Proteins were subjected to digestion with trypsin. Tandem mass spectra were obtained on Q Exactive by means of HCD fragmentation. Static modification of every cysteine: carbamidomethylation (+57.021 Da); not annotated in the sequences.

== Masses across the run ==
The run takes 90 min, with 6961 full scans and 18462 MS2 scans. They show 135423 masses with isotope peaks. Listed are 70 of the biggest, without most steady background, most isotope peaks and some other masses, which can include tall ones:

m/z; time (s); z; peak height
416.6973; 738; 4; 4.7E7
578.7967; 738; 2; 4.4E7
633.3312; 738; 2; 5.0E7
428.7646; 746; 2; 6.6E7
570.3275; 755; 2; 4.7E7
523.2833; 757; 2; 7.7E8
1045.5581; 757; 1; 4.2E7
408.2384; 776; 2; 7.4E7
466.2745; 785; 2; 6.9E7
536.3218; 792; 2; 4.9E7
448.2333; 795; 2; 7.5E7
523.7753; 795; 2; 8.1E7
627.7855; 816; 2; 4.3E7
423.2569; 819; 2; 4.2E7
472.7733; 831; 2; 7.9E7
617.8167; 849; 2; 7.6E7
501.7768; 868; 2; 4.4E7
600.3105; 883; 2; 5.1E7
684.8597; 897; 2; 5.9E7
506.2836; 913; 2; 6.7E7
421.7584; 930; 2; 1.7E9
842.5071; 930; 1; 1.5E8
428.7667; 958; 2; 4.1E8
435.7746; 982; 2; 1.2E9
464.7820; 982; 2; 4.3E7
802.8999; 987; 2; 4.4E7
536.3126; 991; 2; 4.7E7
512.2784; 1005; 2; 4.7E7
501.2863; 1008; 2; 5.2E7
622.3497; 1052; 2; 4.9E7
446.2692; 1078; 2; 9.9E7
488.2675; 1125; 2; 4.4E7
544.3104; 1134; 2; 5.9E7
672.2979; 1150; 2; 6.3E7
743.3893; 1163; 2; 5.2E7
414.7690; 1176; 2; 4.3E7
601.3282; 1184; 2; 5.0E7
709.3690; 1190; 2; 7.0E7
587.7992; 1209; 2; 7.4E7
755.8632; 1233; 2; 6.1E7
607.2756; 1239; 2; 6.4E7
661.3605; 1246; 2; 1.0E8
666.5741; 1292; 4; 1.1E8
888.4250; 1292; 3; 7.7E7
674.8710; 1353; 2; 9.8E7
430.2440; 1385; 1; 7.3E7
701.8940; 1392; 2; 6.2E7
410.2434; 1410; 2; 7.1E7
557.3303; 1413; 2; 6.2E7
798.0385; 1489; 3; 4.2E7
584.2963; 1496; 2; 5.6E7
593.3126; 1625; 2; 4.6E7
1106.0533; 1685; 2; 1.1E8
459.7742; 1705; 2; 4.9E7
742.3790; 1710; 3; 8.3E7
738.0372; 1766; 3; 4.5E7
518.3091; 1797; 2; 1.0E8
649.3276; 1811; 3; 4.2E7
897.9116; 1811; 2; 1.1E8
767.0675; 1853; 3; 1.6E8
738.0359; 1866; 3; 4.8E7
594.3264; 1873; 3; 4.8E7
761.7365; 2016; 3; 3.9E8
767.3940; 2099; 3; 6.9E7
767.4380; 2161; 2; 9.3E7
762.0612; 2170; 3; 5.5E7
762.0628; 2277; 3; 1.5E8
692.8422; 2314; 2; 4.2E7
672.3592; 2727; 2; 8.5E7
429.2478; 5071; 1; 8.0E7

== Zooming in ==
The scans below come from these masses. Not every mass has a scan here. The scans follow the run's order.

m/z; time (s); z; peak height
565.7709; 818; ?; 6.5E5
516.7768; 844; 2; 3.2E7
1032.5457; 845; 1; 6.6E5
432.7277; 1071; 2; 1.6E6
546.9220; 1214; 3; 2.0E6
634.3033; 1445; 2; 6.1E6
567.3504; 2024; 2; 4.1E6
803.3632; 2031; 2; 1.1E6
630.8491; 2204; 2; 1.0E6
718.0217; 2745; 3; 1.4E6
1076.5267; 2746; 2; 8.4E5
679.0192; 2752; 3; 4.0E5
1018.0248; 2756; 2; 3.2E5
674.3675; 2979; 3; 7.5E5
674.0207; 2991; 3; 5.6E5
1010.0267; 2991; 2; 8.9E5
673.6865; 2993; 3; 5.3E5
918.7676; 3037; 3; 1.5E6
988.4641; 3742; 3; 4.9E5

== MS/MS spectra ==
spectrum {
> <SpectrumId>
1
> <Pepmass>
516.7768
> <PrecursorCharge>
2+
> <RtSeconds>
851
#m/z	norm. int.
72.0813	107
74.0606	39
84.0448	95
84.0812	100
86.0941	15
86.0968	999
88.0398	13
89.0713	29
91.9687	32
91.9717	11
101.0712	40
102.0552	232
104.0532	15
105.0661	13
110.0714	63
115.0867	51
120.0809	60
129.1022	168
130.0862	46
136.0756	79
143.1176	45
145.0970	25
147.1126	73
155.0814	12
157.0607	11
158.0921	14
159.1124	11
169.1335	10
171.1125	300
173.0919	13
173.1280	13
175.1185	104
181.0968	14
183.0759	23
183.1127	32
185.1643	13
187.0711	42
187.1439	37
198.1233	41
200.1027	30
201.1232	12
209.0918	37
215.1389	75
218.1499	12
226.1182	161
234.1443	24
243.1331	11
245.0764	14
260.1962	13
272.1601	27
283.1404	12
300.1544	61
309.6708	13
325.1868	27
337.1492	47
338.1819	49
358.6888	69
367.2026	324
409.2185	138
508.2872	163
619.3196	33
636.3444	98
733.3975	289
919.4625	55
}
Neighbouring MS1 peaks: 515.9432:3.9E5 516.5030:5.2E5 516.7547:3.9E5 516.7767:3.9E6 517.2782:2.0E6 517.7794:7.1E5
Peak labels:
| m/z | ion |
|---|---|
| 175.12 | y1 +R |
| 338.18 | y2 +Y |
| 409.22 | y3 +A |
| 508.29 | y4 +V |
| 636.34 | y5 +Q |
| 733.40 | y6 +P |
| 367.20 | y6^2 |
| 919.46 | y8 +GE |
| 171.11 | b2 +IG |
| 300.15 | b3 +E |
| 158.09 | y1-17 |
| 619.32 | y5-17 |
| 358.69 | y6-17^2 |
| 143.12 | a2 |
| 272.16 | a3 |
| 187.07 | int GE |
| 198.12 | int PQ-28 |
| 226.12 | int PQ |
| 325.19 | int PQV |
| 72.08 | imm. V |
| 84.04 | imm. E-18 |
| 86.10 | imm. L/I |
| 101.07 | imm. Q |
| 102.06 | imm. E |
| 136.08 | imm. Y |
Matches:
1. IGEPQVAYR 0.99

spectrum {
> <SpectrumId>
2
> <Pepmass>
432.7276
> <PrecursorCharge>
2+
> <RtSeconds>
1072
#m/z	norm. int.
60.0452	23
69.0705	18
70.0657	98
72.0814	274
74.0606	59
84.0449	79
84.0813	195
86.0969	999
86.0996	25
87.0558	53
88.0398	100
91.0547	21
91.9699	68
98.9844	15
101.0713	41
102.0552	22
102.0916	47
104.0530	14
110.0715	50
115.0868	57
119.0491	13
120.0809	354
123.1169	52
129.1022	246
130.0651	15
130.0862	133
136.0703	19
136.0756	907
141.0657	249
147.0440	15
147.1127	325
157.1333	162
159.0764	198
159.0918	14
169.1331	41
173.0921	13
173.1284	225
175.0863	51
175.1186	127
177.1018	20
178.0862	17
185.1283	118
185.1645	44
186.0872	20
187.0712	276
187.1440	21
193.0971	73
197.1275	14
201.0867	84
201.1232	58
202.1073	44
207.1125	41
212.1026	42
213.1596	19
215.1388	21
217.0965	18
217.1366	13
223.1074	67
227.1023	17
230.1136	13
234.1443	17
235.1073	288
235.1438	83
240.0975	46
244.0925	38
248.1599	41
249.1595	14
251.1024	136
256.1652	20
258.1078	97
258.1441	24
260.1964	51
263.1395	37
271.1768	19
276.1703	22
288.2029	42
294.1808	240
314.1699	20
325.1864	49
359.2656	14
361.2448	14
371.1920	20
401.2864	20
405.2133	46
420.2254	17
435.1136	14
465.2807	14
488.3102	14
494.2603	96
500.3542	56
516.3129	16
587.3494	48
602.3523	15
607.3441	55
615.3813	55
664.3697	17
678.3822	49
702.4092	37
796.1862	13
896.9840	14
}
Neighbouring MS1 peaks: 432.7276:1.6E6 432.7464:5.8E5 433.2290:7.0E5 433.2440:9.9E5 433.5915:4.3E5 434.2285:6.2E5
Peak labels:
| m/z | ion |
|---|---|
| 147.11 | y1 +K |
| 294.18 | y2 +F |
| 494.26 | y4 +AE |
| 607.34 | y5 +L |
| 678.38 | y6 +A |
| 187.07 | b2 +AD |
| 258.11 | b3 +A |
| 371.19 | b4 +L |
| 129.10 | y1-18 |
| 130.09 | y1-17 |
| 276.17 | y2-18 |
| 405.21 | y3-18 |
| 240.10 | b3-18 |
| 159.08 | a2 |
| 230.11 | a3 |
| 256.17 | int ALA |
| 314.17 | int LAE |
| 84.04 | imm. E-18 |
| 84.08 | imm. K-17 |
| 86.10 | imm. L/I |
| 88.04 | imm. D |
| 102.06 | imm. E |
| 120.08 | imm. F |
Matches:
1. ADALAEFK 0.65

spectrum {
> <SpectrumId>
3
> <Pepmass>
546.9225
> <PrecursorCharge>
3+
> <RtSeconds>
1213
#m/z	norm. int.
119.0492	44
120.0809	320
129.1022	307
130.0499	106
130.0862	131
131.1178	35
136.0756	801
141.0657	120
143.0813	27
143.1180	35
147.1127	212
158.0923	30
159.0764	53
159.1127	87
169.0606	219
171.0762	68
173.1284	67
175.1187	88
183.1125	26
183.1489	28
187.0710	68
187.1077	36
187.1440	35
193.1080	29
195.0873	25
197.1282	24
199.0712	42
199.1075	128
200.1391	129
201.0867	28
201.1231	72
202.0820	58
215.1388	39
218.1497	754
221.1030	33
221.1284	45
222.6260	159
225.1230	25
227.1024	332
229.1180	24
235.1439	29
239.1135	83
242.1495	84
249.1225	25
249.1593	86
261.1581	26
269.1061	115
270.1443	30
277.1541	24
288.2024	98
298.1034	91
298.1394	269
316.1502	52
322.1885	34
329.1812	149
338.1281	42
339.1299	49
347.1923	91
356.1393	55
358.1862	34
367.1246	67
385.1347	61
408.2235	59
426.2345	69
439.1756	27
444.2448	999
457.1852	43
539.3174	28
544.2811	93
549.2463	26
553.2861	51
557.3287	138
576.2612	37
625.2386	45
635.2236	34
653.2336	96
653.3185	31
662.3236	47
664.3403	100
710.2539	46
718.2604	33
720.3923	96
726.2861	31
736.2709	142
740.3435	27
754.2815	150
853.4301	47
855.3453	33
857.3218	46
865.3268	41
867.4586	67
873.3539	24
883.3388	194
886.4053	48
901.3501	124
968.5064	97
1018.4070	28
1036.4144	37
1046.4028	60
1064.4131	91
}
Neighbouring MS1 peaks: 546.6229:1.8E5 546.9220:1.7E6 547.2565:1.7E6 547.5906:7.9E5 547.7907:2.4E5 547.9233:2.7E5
Peak labels: none made
Matches: unidentified

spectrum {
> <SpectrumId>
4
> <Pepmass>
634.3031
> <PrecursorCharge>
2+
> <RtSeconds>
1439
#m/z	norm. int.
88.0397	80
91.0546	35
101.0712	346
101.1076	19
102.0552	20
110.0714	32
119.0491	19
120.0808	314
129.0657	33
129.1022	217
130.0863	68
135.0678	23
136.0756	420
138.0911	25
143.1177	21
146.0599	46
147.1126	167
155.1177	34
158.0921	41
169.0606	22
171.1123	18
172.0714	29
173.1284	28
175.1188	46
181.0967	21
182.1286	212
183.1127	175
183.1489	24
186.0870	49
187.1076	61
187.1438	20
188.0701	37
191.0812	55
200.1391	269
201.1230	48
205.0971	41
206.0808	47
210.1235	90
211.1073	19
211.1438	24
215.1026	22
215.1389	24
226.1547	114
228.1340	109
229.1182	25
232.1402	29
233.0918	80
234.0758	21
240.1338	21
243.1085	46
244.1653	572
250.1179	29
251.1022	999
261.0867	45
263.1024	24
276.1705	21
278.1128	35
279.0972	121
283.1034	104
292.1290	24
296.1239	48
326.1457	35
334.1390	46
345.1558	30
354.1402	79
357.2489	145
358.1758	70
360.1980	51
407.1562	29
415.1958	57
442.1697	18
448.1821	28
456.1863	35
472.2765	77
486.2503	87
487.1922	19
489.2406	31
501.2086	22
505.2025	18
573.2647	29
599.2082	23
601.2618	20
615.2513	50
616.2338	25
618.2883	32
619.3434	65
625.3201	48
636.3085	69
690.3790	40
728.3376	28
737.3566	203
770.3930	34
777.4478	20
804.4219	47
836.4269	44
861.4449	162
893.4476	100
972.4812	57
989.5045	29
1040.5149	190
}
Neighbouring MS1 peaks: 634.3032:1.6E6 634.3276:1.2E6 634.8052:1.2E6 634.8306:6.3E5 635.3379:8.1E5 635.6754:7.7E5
Peak labels:
| m/z | ion |
|---|---|
| 147.11 | y1 +K |
| 244.17 | y2 +P |
| 357.25 | y3 +L |
| 472.28 | y4 +D |
| 619.34 | y5 +F |
| 690.38 | y6 +A |
| 804.42 | y7 +N |
| 861.44 | y8 +G |
| 989.50 | y9 +Q |
| 279.10 | b2 +DY |
| 407.16 | b3 +Q |
| 129.10 | y1-18 |
| 130.09 | y1-17 |
| 226.15 | y2-18 |
| 972.48 | y9-17 |
| 486.25 | y9-18^2 |
| 261.09 | b2-18 |
| 88.04 | a1 |
| 251.10 | a2 |
| 158.09 | int QG-28 |
| 172.07 | int GN |
| 183.15 | int LP-28 |
| 186.09 | int QG |
| 201.12 | int DL-28 |
| 211.14 | int LP |
| 229.12 | int DL |
| 243.11 | int GNA |
| 263.10 | int FD |
| 292.13 | int YQ |
| 334.14 | int AFD |
| 448.18 | int NAFD |
| 101.07 | imm. Q |
| 101.11 | imm. K |
| 120.08 | imm. F |
| 136.08 | imm. Y |
Matches:
1. DYQGNAFDLPK 0.99

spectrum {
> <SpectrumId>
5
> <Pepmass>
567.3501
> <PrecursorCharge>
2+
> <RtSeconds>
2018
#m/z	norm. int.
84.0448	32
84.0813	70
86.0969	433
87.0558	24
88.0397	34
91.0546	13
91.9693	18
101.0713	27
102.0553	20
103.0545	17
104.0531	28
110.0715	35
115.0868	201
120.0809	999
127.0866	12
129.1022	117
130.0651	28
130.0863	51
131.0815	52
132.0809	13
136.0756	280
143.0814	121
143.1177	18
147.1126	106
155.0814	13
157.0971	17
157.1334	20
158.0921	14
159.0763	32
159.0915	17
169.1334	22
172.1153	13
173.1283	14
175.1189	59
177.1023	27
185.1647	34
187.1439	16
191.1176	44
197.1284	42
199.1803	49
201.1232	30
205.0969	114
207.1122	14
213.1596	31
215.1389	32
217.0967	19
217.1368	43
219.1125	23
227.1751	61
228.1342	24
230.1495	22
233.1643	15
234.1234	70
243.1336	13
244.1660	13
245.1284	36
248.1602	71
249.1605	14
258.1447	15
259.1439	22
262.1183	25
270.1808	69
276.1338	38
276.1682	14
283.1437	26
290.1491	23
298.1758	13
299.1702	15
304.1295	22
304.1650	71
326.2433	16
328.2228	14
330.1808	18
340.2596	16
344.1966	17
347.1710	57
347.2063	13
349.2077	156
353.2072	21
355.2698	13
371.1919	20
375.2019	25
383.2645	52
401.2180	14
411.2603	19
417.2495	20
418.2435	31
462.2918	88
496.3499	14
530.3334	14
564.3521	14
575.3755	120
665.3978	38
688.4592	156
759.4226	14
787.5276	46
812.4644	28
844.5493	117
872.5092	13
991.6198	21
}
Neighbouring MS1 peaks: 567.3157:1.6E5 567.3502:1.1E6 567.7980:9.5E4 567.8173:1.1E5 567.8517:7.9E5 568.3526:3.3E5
Peak labels:
| m/z | ion |
|---|---|
| 147.11 | y1 +K |
| 248.16 | y2 +T |
| 349.21 | y3 +T |
| 462.29 | y4 +I |
| 575.38 | y5 +L |
| 688.46 | y6 +I |
| 787.53 | y7 +V |
| 844.55 | y8 +G |
| 991.62 | y9 +F |
| 143.08 | b2 +AA |
| 290.15 | b3 +F |
| 347.17 | b4 +G |
| 129.10 | y1-18 |
| 130.09 | y1-17 |
| 230.15 | y2-18 |
| 115.09 | a2 |
| 157.10 | int GV |
| 177.10 | int FG-28 |
| 185.16 | int VI-28 |
| 187.14 | int IT-28 |
| 191.12 | int AF-28 |
| 197.13 | int IT-18 |
| 199.18 | int IL-28 |
| 205.10 | int FG |
| 213.16 | int VI |
| 215.14 | int IT |
| 219.11 | int AF |
| 227.18 | int IL |
| 270.18 | int GVI |
| 276.13 | int AFG |
| 304.17 | int FGV |
| 326.24 | int VIL |
| 328.22 | int LIT |
| 340.26 | int ILI |
| 375.20 | int AFGV |
| 383.26 | int GVIL |
| 417.25 | int FGVI |
| 84.08 | imm. K-17 |
| 86.10 | imm. L/I |
| 120.08 | imm. F |
Matches:
1. AAFGVILITTK 0.99

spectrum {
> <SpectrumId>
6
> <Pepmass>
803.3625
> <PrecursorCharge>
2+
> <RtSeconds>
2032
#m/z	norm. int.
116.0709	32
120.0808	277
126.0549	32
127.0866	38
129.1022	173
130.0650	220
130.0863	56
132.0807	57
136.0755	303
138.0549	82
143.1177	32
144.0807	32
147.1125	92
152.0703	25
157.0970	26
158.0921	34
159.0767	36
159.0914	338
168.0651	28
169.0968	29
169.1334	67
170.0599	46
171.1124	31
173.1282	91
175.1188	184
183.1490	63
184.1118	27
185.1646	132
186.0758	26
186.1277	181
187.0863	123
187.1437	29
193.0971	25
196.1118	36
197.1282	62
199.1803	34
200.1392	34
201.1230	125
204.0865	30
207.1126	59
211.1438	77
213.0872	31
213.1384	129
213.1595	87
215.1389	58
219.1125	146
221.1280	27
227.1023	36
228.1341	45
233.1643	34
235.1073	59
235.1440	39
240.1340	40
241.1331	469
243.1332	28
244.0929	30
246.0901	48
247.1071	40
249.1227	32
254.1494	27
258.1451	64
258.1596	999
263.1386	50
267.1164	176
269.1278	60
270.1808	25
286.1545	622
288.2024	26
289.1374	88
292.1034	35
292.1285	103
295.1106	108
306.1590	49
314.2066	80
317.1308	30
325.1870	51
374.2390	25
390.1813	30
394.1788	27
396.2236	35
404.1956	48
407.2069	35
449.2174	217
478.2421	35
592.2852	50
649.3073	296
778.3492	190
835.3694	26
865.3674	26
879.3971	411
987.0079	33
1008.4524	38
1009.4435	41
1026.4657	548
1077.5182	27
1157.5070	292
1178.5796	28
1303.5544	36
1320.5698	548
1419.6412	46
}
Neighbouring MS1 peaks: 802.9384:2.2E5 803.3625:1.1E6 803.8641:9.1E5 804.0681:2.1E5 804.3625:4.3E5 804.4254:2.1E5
Peak labels:
| m/z | ion |
|---|---|
| 175.12 | y1 +R |
| 306.16 | y2 +M |
| 407.21 | y3 +T |
| 478.24 | y4 +A |
| 592.29 | y5 +N |
| 649.31 | y6 +G |
| 778.35 | y7 +E |
| 879.40 | y8 +T |
| 1026.47 | y9 +F |
| 1157.51 | y10 +M |
| 1320.57 | y11 +Y |
| 1419.64 | y12 +V |
| 286.15 | b2 +WV |
| 449.22 | b3 +Y |
| 158.09 | y1-17 |
| 390.18 | y3-17 |
| 1008.45 | y9-18 |
| 1009.44 | y9-17 |
| 258.16 | a2 |
| 221.13 | int FT-28 |
| 235.14 | int VY-28 |
| 249.12 | int FT |
| 263.14 | int VY |
| 267.12 | int YM-28 |
| 295.11 | int YM |
| 394.18 | int VYM |
| 120.08 | imm. F |
| 136.08 | imm. Y |
| 159.09 | imm. W |
Matches:
1. WVYMFTEGNATMR 0.99

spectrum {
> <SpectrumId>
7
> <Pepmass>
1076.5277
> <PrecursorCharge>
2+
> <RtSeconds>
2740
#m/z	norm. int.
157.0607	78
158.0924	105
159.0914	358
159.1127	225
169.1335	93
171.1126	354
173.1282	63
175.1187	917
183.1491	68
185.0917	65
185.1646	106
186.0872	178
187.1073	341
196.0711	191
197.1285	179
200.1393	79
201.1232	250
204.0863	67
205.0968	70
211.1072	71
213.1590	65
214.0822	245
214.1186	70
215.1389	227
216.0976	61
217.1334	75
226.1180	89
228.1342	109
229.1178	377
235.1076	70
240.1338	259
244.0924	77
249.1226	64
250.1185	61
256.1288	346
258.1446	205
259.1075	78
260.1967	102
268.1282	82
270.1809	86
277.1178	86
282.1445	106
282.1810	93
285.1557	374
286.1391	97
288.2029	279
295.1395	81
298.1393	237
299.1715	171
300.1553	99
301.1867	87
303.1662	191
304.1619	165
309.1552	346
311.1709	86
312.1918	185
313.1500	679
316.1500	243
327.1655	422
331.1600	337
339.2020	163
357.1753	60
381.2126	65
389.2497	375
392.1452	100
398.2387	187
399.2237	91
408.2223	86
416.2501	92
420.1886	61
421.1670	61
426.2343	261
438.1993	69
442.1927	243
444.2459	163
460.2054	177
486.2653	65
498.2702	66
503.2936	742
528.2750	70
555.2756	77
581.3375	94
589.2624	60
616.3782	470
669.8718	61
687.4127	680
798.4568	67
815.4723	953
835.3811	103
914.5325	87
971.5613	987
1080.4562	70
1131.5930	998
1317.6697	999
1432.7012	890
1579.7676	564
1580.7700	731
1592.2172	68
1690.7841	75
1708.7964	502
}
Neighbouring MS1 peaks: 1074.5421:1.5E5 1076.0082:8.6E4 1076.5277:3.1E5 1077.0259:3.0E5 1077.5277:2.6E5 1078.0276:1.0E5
Peak labels:
| m/z | ion |
|---|---|
| 175.12 | y1 +R |
| 288.20 | y2 +I |
| 389.25 | y3 +T |
| 503.29 | y4 +N |
| 616.38 | y5 +L |
| 687.41 | y6 +A |
| 815.47 | y7 +Q |
| 914.53 | y8 +V |
| 971.56 | y9 +G |
| 1131.59 | y10 +C |
| 1317.67 | y11 +W |
| 1432.70 | y12 +D |
| 1579.77 | y13 +F |
| 1708.80 | y14 +E |
| 171.11 | b2 +IG |
| 258.14 | b3 +S |
| 444.25 | b5 +SV |
| 835.38 | b8 +EFD |
| 158.09 | y1-17 |
| 486.27 | y4-17 |
| 1690.78 | y14-18 |
| 240.13 | b3-18 |
| 327.17 | b4-18 |
| 426.23 | b5-18 |
| 555.28 | b6-18 |
| 416.25 | a5 |
| 159.11 | int SV-28 |
| 187.11 | int SV |
| 197.13 | int TI-18 |
| 200.14 | int VQ-28 |
| 201.12 | int VE-28 |
| 211.11 | int VE-18 |
| 215.14 | int TI |
| 216.10 | int NT |
| 228.13 | int VQ |
| 229.12 | int VE |
| 249.12 | int EF-28 |
| 259.11 | int EF-18 |
| 277.12 | int EF |
| 285.16 | int GVQ |
| 298.14 | int SVE-18 |
| 299.17 | int VQA |
| 316.15 | int SVE |
| 331.16 | int GSSV |
| 392.15 | int EFD |
| 159.09 | imm. W |
| 1580.77 | y13 M+1 |
Matches:
1. IGSSVEFDWCGVQALNTIR 0.99

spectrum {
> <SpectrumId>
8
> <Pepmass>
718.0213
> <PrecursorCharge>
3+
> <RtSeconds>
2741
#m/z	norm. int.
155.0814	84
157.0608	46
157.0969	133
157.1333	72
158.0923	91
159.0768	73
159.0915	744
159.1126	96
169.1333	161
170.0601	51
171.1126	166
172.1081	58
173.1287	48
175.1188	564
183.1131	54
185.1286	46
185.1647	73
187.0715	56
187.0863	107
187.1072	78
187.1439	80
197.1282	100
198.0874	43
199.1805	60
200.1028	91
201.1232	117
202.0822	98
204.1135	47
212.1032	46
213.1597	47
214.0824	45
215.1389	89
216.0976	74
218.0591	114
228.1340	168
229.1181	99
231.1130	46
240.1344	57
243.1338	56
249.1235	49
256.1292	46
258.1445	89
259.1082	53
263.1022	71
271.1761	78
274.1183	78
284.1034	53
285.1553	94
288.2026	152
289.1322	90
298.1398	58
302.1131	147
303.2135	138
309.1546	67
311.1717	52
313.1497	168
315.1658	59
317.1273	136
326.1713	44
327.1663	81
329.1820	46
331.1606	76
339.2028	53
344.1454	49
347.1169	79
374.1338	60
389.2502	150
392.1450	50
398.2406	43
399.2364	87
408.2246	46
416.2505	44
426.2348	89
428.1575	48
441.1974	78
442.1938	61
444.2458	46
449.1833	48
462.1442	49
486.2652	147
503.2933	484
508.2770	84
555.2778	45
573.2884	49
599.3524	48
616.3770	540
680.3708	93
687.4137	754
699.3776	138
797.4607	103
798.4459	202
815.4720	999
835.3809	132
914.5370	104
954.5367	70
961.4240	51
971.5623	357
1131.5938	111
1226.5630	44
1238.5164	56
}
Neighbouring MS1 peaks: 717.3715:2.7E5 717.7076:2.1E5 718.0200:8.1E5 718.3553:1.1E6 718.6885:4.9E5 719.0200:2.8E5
Same neutral mass as scan 7, in a different charge state and at about the same time. The peaks in common include that scan's y3, y4, y5, y6, y7, y8, y9 and y10.
Peak labels:
| m/z | ion |
|---|---|
| 175.12 | y1 +R |
| 288.20 | y2 +I |
| 389.25 | y3 +T |
| 503.29 | y4 +N |
| 616.38 | y5 +L |
| 687.41 | y6 +A |
| 815.47 | y7 +Q |
| 914.54 | y8 +V |
| 971.56 | y9 +G |
| 1131.59 | y10 +C |
| 171.11 | b2 +IG |
| 258.14 | b3 +S |
| 444.25 | b5 +SV |
| 573.29 | b6 +E |
| 835.38 | b8 +FD |
| 1238.52 | b11 +WCG |
| 158.09 | y1-17 |
| 271.18 | y2-17 |
| 486.27 | y4-17 |
| 599.35 | y5-17 |
| 797.46 | y7-18 |
| 798.45 | y7-17 |
| 399.24 | y7-18^2 |
| 954.54 | y9-17 |
| 240.13 | b3-18 |
| 327.17 | b4-18 |
| 426.23 | b5-18 |
| 555.28 | b6-18 |
| 416.25 | a5 |
| 157.10 | int GV |
| 157.13 | int AL-28 |
| 159.11 | int SV-28 |
| 172.11 | int QA-28 |
| 185.13 | int AL |
| 187.11 | int SV |
| 187.14 | int TI-28 |
| 197.13 | int TI-18 |
| 198.09 | int NT-18 |
| 200.10 | int QA |
| 201.12 | int VE-28 |
| 215.14 | int TI |
| 216.10 | int NT |
| 218.06 | int CG |
| 228.13 | int VQ |
| 229.12 | int VE |
| 263.10 | int FD |
| 274.12 | int DW-28 |
| 285.16 | int GVQ |
| 302.11 | int DW |
| 311.17 | int LNT-18 |
| 317.13 | int CGV |
| 329.18 | int LNT |
| 331.16 | int GSSV |
| 347.12 | int WC |
| 374.13 | int EFD-18 |
| 392.15 | int EFD |
| 449.18 | int FDW |
| 462.14 | int DWC |
| 159.09 | imm. W |
Matches:
1. IGSSVEFDWCGVQALNTIR 0.99

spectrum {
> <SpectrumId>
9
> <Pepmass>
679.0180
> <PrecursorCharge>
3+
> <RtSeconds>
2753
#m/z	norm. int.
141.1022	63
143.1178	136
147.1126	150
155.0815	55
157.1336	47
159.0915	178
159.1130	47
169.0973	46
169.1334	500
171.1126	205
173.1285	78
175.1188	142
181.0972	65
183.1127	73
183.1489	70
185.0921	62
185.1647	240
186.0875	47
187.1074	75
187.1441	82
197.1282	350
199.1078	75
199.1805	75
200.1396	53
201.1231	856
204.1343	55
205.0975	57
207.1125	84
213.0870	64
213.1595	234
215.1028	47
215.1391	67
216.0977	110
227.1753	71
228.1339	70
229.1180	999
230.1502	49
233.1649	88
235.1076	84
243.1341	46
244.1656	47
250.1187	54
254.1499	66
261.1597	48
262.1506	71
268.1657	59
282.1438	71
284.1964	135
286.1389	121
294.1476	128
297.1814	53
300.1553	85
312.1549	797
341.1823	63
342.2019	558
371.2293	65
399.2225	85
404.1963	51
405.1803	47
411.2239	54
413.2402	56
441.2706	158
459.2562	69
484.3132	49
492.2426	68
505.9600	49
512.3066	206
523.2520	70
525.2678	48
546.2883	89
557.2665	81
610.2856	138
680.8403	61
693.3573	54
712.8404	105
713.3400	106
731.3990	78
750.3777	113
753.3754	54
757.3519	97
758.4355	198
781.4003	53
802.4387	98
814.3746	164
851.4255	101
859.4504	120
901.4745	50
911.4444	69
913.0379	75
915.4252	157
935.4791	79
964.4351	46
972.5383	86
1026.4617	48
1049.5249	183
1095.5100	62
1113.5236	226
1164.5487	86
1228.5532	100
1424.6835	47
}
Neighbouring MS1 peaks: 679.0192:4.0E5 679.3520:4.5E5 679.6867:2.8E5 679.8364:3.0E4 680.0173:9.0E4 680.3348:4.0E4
Peak labels:
| m/z | ion |
|---|---|
| 147.11 | y1 +K |
| 294.15 | y2 +M(+15.99) |
| 523.25 | y4 +TQ |
| 610.29 | y5 +S |
| 757.35 | y6 +F |
| 814.37 | y7 +G |
| 915.43 | y8 +T |
| 1113.52 | y10 +PT |
| 557.27 | y10^2 |
| 1228.55 | y11 +D |
| 1424.68 | y13 +PV |
| 712.84 | y13^2 |
| 229.12 | b2 +DL |
| 342.20 | b3 +L |
| 441.27 | b4 +V |
| 512.31 | b5 +A |
| 230.15 | y2-64 |
| 404.20 | y3-18 |
| 405.18 | y3-17 |
| 459.26 | y4-64 |
| 546.29 | y5-64 |
| 693.36 | y6-64 |
| 750.38 | y7-64 |
| 851.43 | y8-64 |
| 1049.52 | y10-64 |
| 1095.51 | y10-18 |
| 525.27 | y10-64^2 |
| 1164.55 | y11-64 |
| 680.84 | y13-64^2 |
| 753.38 | y14-18^2 |
| 201.12 | a2 |
| 484.31 | a5 |
| 268.17 | int AVP |
| 282.14 | int PTT-18 |
| 284.20 | int LVA |
| 300.16 | int PTT |
| 312.15 | int PVD |
| 411.22 | int VPVD |
| 713.34 | y13^2 M+1 |
Matches:
1. DLLVAVPVDPTTGFSTQM(+15.99)K 0.99

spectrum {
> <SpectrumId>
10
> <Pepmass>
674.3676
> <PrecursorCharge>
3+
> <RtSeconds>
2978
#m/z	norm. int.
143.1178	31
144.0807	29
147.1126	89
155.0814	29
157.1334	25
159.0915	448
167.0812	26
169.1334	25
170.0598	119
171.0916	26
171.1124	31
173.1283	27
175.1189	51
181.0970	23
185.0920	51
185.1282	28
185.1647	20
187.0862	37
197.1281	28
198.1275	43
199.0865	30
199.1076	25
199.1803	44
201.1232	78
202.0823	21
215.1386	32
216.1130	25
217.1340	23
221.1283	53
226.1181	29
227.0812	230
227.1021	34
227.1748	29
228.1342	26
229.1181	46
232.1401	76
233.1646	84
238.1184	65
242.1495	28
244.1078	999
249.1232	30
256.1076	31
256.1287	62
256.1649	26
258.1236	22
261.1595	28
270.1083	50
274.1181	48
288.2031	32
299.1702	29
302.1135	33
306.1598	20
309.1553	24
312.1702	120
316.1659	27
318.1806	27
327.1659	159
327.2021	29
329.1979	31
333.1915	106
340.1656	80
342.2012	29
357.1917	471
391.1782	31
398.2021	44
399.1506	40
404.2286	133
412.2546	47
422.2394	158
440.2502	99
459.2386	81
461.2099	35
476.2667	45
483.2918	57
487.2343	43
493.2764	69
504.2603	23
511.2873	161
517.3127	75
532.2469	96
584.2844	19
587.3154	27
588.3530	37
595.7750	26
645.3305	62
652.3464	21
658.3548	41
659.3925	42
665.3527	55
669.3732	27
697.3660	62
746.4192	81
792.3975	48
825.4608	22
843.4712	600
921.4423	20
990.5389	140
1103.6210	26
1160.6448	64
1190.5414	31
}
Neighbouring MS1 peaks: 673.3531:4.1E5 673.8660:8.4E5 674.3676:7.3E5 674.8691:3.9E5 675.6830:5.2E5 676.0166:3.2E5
Peak labels:
| m/z | ion |
|---|---|
| 147.11 | y1 +K |
| 333.19 | y2 +W |
| 517.31 | y4 +LA |
| 588.35 | y5 +A |
| 659.39 | y6 +A |
| 746.42 | y7 +S |
| 843.47 | y8 +P |
| 422.24 | y8^2 |
| 990.54 | y9 +F |
| 1103.62 | y10 +L |
| 1160.64 | y11 +G |
| 404.23 | b4 |
| 459.24 | b8^2 |
| 316.17 | y2-17 |
| 825.46 | y8-18 |
| 665.35 | y12-17^2 |
| 329.20 | b3-18 |
| 238.12 | int PSA-18 |
| 256.13 | int PSA |
| 256.16 | int AAL |
| 318.18 | int GLF |
| 327.17 | int PSAA |
| 327.20 | int AALA |
| 357.19 | int WGL |
| 440.25 | int PSAAL |
| 504.26 | int WGLF |
| 511.29 | int PSAALA |
| 159.09 | imm. W |
Matches:
1. FAKGNRWGLFPSAALAWK as its M+1 isotope 0.95

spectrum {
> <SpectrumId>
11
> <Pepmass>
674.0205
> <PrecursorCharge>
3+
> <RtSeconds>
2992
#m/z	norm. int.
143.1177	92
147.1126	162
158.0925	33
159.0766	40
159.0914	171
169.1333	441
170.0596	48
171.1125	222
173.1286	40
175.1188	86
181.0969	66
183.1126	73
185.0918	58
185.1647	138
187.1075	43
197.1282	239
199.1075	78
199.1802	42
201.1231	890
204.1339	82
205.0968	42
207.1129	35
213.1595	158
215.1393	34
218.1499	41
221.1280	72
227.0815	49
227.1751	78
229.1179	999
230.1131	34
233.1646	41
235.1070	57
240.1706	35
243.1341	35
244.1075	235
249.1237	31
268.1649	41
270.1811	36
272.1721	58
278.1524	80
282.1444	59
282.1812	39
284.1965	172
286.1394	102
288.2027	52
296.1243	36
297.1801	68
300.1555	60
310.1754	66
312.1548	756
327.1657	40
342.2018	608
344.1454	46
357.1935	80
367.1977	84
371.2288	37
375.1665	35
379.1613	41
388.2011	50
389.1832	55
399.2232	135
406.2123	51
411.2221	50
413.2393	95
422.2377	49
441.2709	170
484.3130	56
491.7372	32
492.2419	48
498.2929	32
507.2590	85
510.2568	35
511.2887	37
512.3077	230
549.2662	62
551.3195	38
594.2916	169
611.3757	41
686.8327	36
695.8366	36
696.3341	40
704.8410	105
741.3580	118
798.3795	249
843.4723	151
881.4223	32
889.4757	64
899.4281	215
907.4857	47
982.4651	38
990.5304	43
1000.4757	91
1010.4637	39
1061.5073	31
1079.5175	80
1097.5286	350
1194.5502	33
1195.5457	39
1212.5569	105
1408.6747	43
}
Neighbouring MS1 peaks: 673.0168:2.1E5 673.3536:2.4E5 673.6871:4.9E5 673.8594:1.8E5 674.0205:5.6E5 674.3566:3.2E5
Peak labels:
| m/z | ion |
|---|---|
| 147.11 | y1 +K |
| 278.15 | y2 +M |
| 406.21 | y3 +Q |
| 507.26 | y4 +T |
| 594.29 | y5 +S |
| 741.36 | y6 +F |
| 798.38 | y7 +G |
| 899.43 | y8 +T |
| 1000.48 | y9 +T |
| 1097.53 | y10 +P |
| 549.27 | y10^2 |
| 1212.56 | y11 +D |
| 1408.67 | y13 +PV |
| 704.84 | y13^2 |
| 229.12 | b2 +DL |
| 342.20 | b3 +L |
| 441.27 | b4 +V |
| 512.31 | b5 +A |
| 611.38 | b6 +V |
| 388.20 | y3-18 |
| 389.18 | y3-17 |
| 881.42 | y8-18 |
| 982.47 | y9-18 |
| 491.74 | y9-18^2 |
| 1079.52 | y10-18 |
| 1194.55 | y11-18 |
| 695.84 | y13-18^2 |
| 696.33 | y13-17^2 |
| 201.12 | a2 |
| 484.31 | a5 |
| 143.12 | int VA-28 |
| 159.08 | int TG |
| 169.13 | int VP-28 |
| 171.11 | int VA |
| 181.10 | int PT-18 |
| 185.16 | int LV-28 |
| 197.13 | int VP |
| 199.11 | int PT |
| 199.18 | int LL-28 |
| 205.10 | int GF |
| 207.11 | int FS-28 |
| 213.16 | int LV |
| 227.18 | int LL |
| 230.11 | int TQ |
| 235.11 | int FS |
| 268.16 | int AVP |
| 270.18 | int VAV |
| 282.14 | int PTT-18 |
| 284.20 | int LVA |
| 300.16 | int PTT |
| 312.15 | int PVD |
| 411.22 | int VPVD |
| 510.26 | int PVDPT |
| 492.24 | y9-18^2 M+1 |
| 1195.55 | y11-18 M+1 |
Matches:
1. DLLVAVPVDPTTGFSTQMK as its M+1 isotope 0.99

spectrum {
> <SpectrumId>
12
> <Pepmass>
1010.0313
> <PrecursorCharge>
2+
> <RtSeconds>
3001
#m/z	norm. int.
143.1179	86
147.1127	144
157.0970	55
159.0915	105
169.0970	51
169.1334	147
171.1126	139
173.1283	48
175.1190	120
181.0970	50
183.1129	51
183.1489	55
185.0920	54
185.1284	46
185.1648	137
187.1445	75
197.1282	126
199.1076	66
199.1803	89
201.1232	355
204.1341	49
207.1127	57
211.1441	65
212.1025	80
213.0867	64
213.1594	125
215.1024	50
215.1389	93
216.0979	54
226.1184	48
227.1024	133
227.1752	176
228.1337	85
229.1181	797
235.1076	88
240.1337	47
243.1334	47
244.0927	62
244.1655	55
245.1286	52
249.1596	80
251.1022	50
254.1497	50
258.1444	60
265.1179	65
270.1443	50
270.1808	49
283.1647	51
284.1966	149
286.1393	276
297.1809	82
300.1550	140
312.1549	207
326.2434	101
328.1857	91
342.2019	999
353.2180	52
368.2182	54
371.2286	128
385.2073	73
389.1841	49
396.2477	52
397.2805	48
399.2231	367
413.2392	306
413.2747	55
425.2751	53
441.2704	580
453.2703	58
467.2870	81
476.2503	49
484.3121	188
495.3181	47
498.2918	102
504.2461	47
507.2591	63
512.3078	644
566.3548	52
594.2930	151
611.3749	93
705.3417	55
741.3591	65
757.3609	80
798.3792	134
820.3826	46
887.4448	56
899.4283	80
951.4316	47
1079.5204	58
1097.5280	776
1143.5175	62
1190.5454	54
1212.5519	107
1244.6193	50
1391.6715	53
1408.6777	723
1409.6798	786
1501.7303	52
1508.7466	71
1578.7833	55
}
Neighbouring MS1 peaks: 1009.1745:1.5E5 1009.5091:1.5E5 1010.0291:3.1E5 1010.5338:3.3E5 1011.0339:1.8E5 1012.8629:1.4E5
Compared with scan 9, the neutral mass is about 15.98 Da lighter. Recurring here: scan 9's b2, b3, b4, b5 and y1. Moved by the same mass: that scan's y4 to 507.26, y5 to 594.29, y6 to 741.36, y7 to 798.38, y8 to 899.43.
Peak labels:
| m/z | ion |
|---|---|
| 147.11 | y1 +K |
| 507.26 | y4 +TQM |
| 594.29 | y5 +S |
| 741.36 | y6 +F |
| 798.38 | y7 +G |
| 899.43 | y8 +T |
| 1097.53 | y10 +PT |
| 1212.55 | y11 +D |
| 1408.68 | y13 +PV |
| 1578.78 | y15 +AV |
| 229.12 | b2 +DL |
| 342.20 | b3 +L |
| 441.27 | b4 +V |
| 512.31 | b5 +A |
| 611.37 | b6 +V |
| 389.18 | y3-17 |
| 1079.52 | y10-18 |
| 201.12 | a2 |
| 413.27 | a4 |
| 484.31 | a5 |
| 143.12 | int VA-28 |
| 169.13 | int VP-28 |
| 171.11 | int VA |
| 181.10 | int PT-18 |
| 185.09 | int DP-28 |
| 185.16 | int LV-28 |
| 197.13 | int VP |
| 199.11 | int PT |
| 199.18 | int LL-28 |
| 207.11 | int FS-28 |
| 213.09 | int DP |
| 213.16 | int LV |
| 215.10 | int VD |
| 227.18 | int LL |
| 235.11 | int FS |
| 270.18 | int VAV |
| 284.20 | int LVA |
| 300.16 | int PTT |
| 312.15 | int PVD |
| 326.24 | int LLV |
| 397.28 | int LLVA |
| 504.25 | int PTTGF |
| 1409.68 | y13 M+1 |
Matches:
1. DLLVAVPVDPTTGFSTQMK 0.99

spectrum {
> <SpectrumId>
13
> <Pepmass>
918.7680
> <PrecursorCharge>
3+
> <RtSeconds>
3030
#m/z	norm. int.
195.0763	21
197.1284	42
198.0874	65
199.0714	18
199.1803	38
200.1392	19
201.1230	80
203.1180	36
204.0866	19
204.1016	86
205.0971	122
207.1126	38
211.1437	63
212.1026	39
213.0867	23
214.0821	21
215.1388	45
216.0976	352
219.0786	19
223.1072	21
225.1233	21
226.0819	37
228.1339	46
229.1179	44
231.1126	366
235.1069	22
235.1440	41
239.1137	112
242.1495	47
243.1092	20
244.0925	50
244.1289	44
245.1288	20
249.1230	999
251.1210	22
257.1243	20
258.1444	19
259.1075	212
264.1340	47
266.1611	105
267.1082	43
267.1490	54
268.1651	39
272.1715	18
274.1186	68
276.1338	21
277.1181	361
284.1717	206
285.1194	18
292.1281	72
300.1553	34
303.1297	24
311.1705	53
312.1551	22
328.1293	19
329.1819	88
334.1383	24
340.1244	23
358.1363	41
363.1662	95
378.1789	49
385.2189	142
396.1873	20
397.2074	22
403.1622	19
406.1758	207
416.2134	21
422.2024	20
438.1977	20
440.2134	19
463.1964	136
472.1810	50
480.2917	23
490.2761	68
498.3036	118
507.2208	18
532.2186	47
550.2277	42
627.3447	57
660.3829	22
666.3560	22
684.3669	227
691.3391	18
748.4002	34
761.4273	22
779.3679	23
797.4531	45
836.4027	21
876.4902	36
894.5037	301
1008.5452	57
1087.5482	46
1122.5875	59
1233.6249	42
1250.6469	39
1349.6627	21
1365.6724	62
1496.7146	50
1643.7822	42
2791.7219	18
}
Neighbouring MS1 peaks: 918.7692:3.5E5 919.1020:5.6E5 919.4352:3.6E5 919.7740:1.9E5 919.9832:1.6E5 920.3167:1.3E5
Peak labels:
| m/z | ion |
|---|---|
| 284.17 | y2 +HK |
| 385.22 | y3 +T |
| 498.30 | y4 +L |
| 627.34 | y5 +E |
| 684.37 | y6 +G |
| 797.45 | y7 +L |
| 894.50 | y8 +P |
| 1008.55 | y9 +N |
| 1122.59 | y10 +N |
| 1250.65 | y11 +Q |
| 1365.67 | y12 +D |
| 1496.71 | y13 +M |
| 1643.78 | y14 +F |
| 277.12 | b2 +EF |
| 266.16 | y2-18 |
| 480.29 | y4-18 |
| 666.36 | y6-18 |
| 876.49 | y8-18 |
| 1233.62 | y11-17 |
| 259.11 | b2-18 |
| 406.18 | b3-18 |
| 463.20 | b4-18 |
| 550.23 | b5-18 |
| 249.12 | a2 |
| 396.19 | a3 |
| 197.13 | int LT-18 |
| 198.09 | int SQ-18 |
| 201.12 | int LS |
| 205.10 | int FG |
| 211.14 | int PL |
| 212.10 | int NP |
| 215.14 | int LT |
| 216.10 | int SQ |
| 239.11 | int TH |
| 242.15 | int QL |
| 243.11 | int QN |
| 244.09 | int DQ |
| 268.17 | int PLG |
| 274.12 | int FGS-18 |
| 276.13 | int QF |
| 285.12 | int SSQ-18 |
| 292.13 | int FGS |
| 300.16 | int LGE |
| 303.13 | int SSQ |
| 311.17 | int SQL-18 |
| 329.18 | int SQL |
| 358.14 | int DQN |
| 363.17 | int SQF |
| 397.21 | int PLGE |
| 416.21 | int SSQL |
| 472.18 | int DQNN |
Matches:
1. EFFGSSQLSQFMDQNNPLGELTHK 0.99

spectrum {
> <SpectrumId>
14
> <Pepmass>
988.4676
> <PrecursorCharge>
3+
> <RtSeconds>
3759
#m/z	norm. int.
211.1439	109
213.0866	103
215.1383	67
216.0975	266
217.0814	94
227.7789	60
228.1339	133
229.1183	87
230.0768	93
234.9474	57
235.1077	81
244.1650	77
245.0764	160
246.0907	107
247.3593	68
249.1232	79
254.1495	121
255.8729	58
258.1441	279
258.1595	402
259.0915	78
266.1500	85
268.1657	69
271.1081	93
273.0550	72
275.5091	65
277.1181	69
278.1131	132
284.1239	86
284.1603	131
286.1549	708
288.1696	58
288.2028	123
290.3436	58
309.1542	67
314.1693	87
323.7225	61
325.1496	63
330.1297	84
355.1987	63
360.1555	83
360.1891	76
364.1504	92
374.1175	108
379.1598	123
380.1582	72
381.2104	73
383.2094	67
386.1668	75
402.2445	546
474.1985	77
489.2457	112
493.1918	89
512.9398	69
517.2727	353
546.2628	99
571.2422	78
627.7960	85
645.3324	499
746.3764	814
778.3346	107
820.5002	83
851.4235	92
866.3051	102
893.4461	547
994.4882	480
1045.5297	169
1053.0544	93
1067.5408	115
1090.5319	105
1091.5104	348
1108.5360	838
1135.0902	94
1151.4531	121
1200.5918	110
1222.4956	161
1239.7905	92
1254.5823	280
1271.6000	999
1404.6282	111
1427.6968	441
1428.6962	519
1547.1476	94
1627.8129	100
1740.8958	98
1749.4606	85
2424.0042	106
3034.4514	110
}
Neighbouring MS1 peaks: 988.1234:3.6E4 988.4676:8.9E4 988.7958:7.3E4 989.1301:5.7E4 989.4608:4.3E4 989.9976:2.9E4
Peak labels:
| m/z | ion |
|---|---|
| 288.20 | y2 +LR |
| 402.24 | y3 +N |
| 517.27 | y4 +D |
| 645.33 | y5 +Q |
| 746.38 | y6 +T |
| 893.45 | y7 +F |
| 994.49 | y8 +T |
| 1108.54 | y9 +N |
| 1271.60 | y10 +Y |
| 1427.70 | y12 +GV |
| 1627.81 | y14 +SL |
| 1740.90 | y15 +L |
| 286.15 | b2 +VW |
| 778.33 | b6 |
| 1151.45 | b9 +DEE |
| 1222.50 | b10 +A |
| 314.17 | y5-18^2 |
| 489.25 | y8-17^2 |
| 1090.53 | y9-18 |
| 1091.51 | y9-17 |
| 546.26 | y9-17^2 |
| 1254.58 | y10-17 |
| 627.80 | y10-17^2 |
| 258.16 | a2 |
| 216.10 | int NT |
| 217.08 | int TD |
| 228.13 | int NL |
| 230.08 | int DN |
| 245.08 | int ED |
| 249.12 | int TF |
| 258.14 | int SLG |
| 259.09 | int EE |
| 277.12 | int FE |
| 278.11 | int YN |
| 330.13 | int EEA |
| 364.15 | int TDF |
| 374.12 | int EDE |
| 379.16 | int YNT |
| 493.19 | int TDFE |
| 1428.70 | y12 M+1 |
Matches:
1. VWTDFEDEEALSLGVYNTFTQDNLR as its M+1 isotope 0.99

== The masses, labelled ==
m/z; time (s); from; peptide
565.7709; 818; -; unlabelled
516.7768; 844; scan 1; IGEPQVAYR
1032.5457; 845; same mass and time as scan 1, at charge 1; IGEPQVAYR
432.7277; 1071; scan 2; ADALAEFK (uncertain)
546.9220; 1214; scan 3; unlabelled
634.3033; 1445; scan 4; DYQGNAFDLPK
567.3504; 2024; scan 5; AAFGVILITTK
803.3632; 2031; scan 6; WVYMFTEGNATMR
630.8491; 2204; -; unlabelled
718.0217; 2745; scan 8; IGSSVEFDWCGVQALNTIR
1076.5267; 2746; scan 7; IGSSVEFDWCGVQALNTIR
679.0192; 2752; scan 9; DLLVAVPVDPTTGFSTQM(+15.99)K
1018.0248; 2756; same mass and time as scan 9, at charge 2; DLLVAVPVDPTTGFSTQM(+15.99)K
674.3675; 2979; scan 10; FAKGNRWGLFPSAALAWK as its M+1 isotope
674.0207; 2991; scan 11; DLLVAVPVDPTTGFSTQMK as its M+1 isotope
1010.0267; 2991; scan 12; DLLVAVPVDPTTGFSTQMK
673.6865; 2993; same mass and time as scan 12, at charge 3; DLLVAVPVDPTTGFSTQMK
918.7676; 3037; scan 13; EFFGSSQLSQFMDQNNPLGELTHK
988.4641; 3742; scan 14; VWTDFEDEEALSLGVYNTFTQDNLR as its M+1 isotope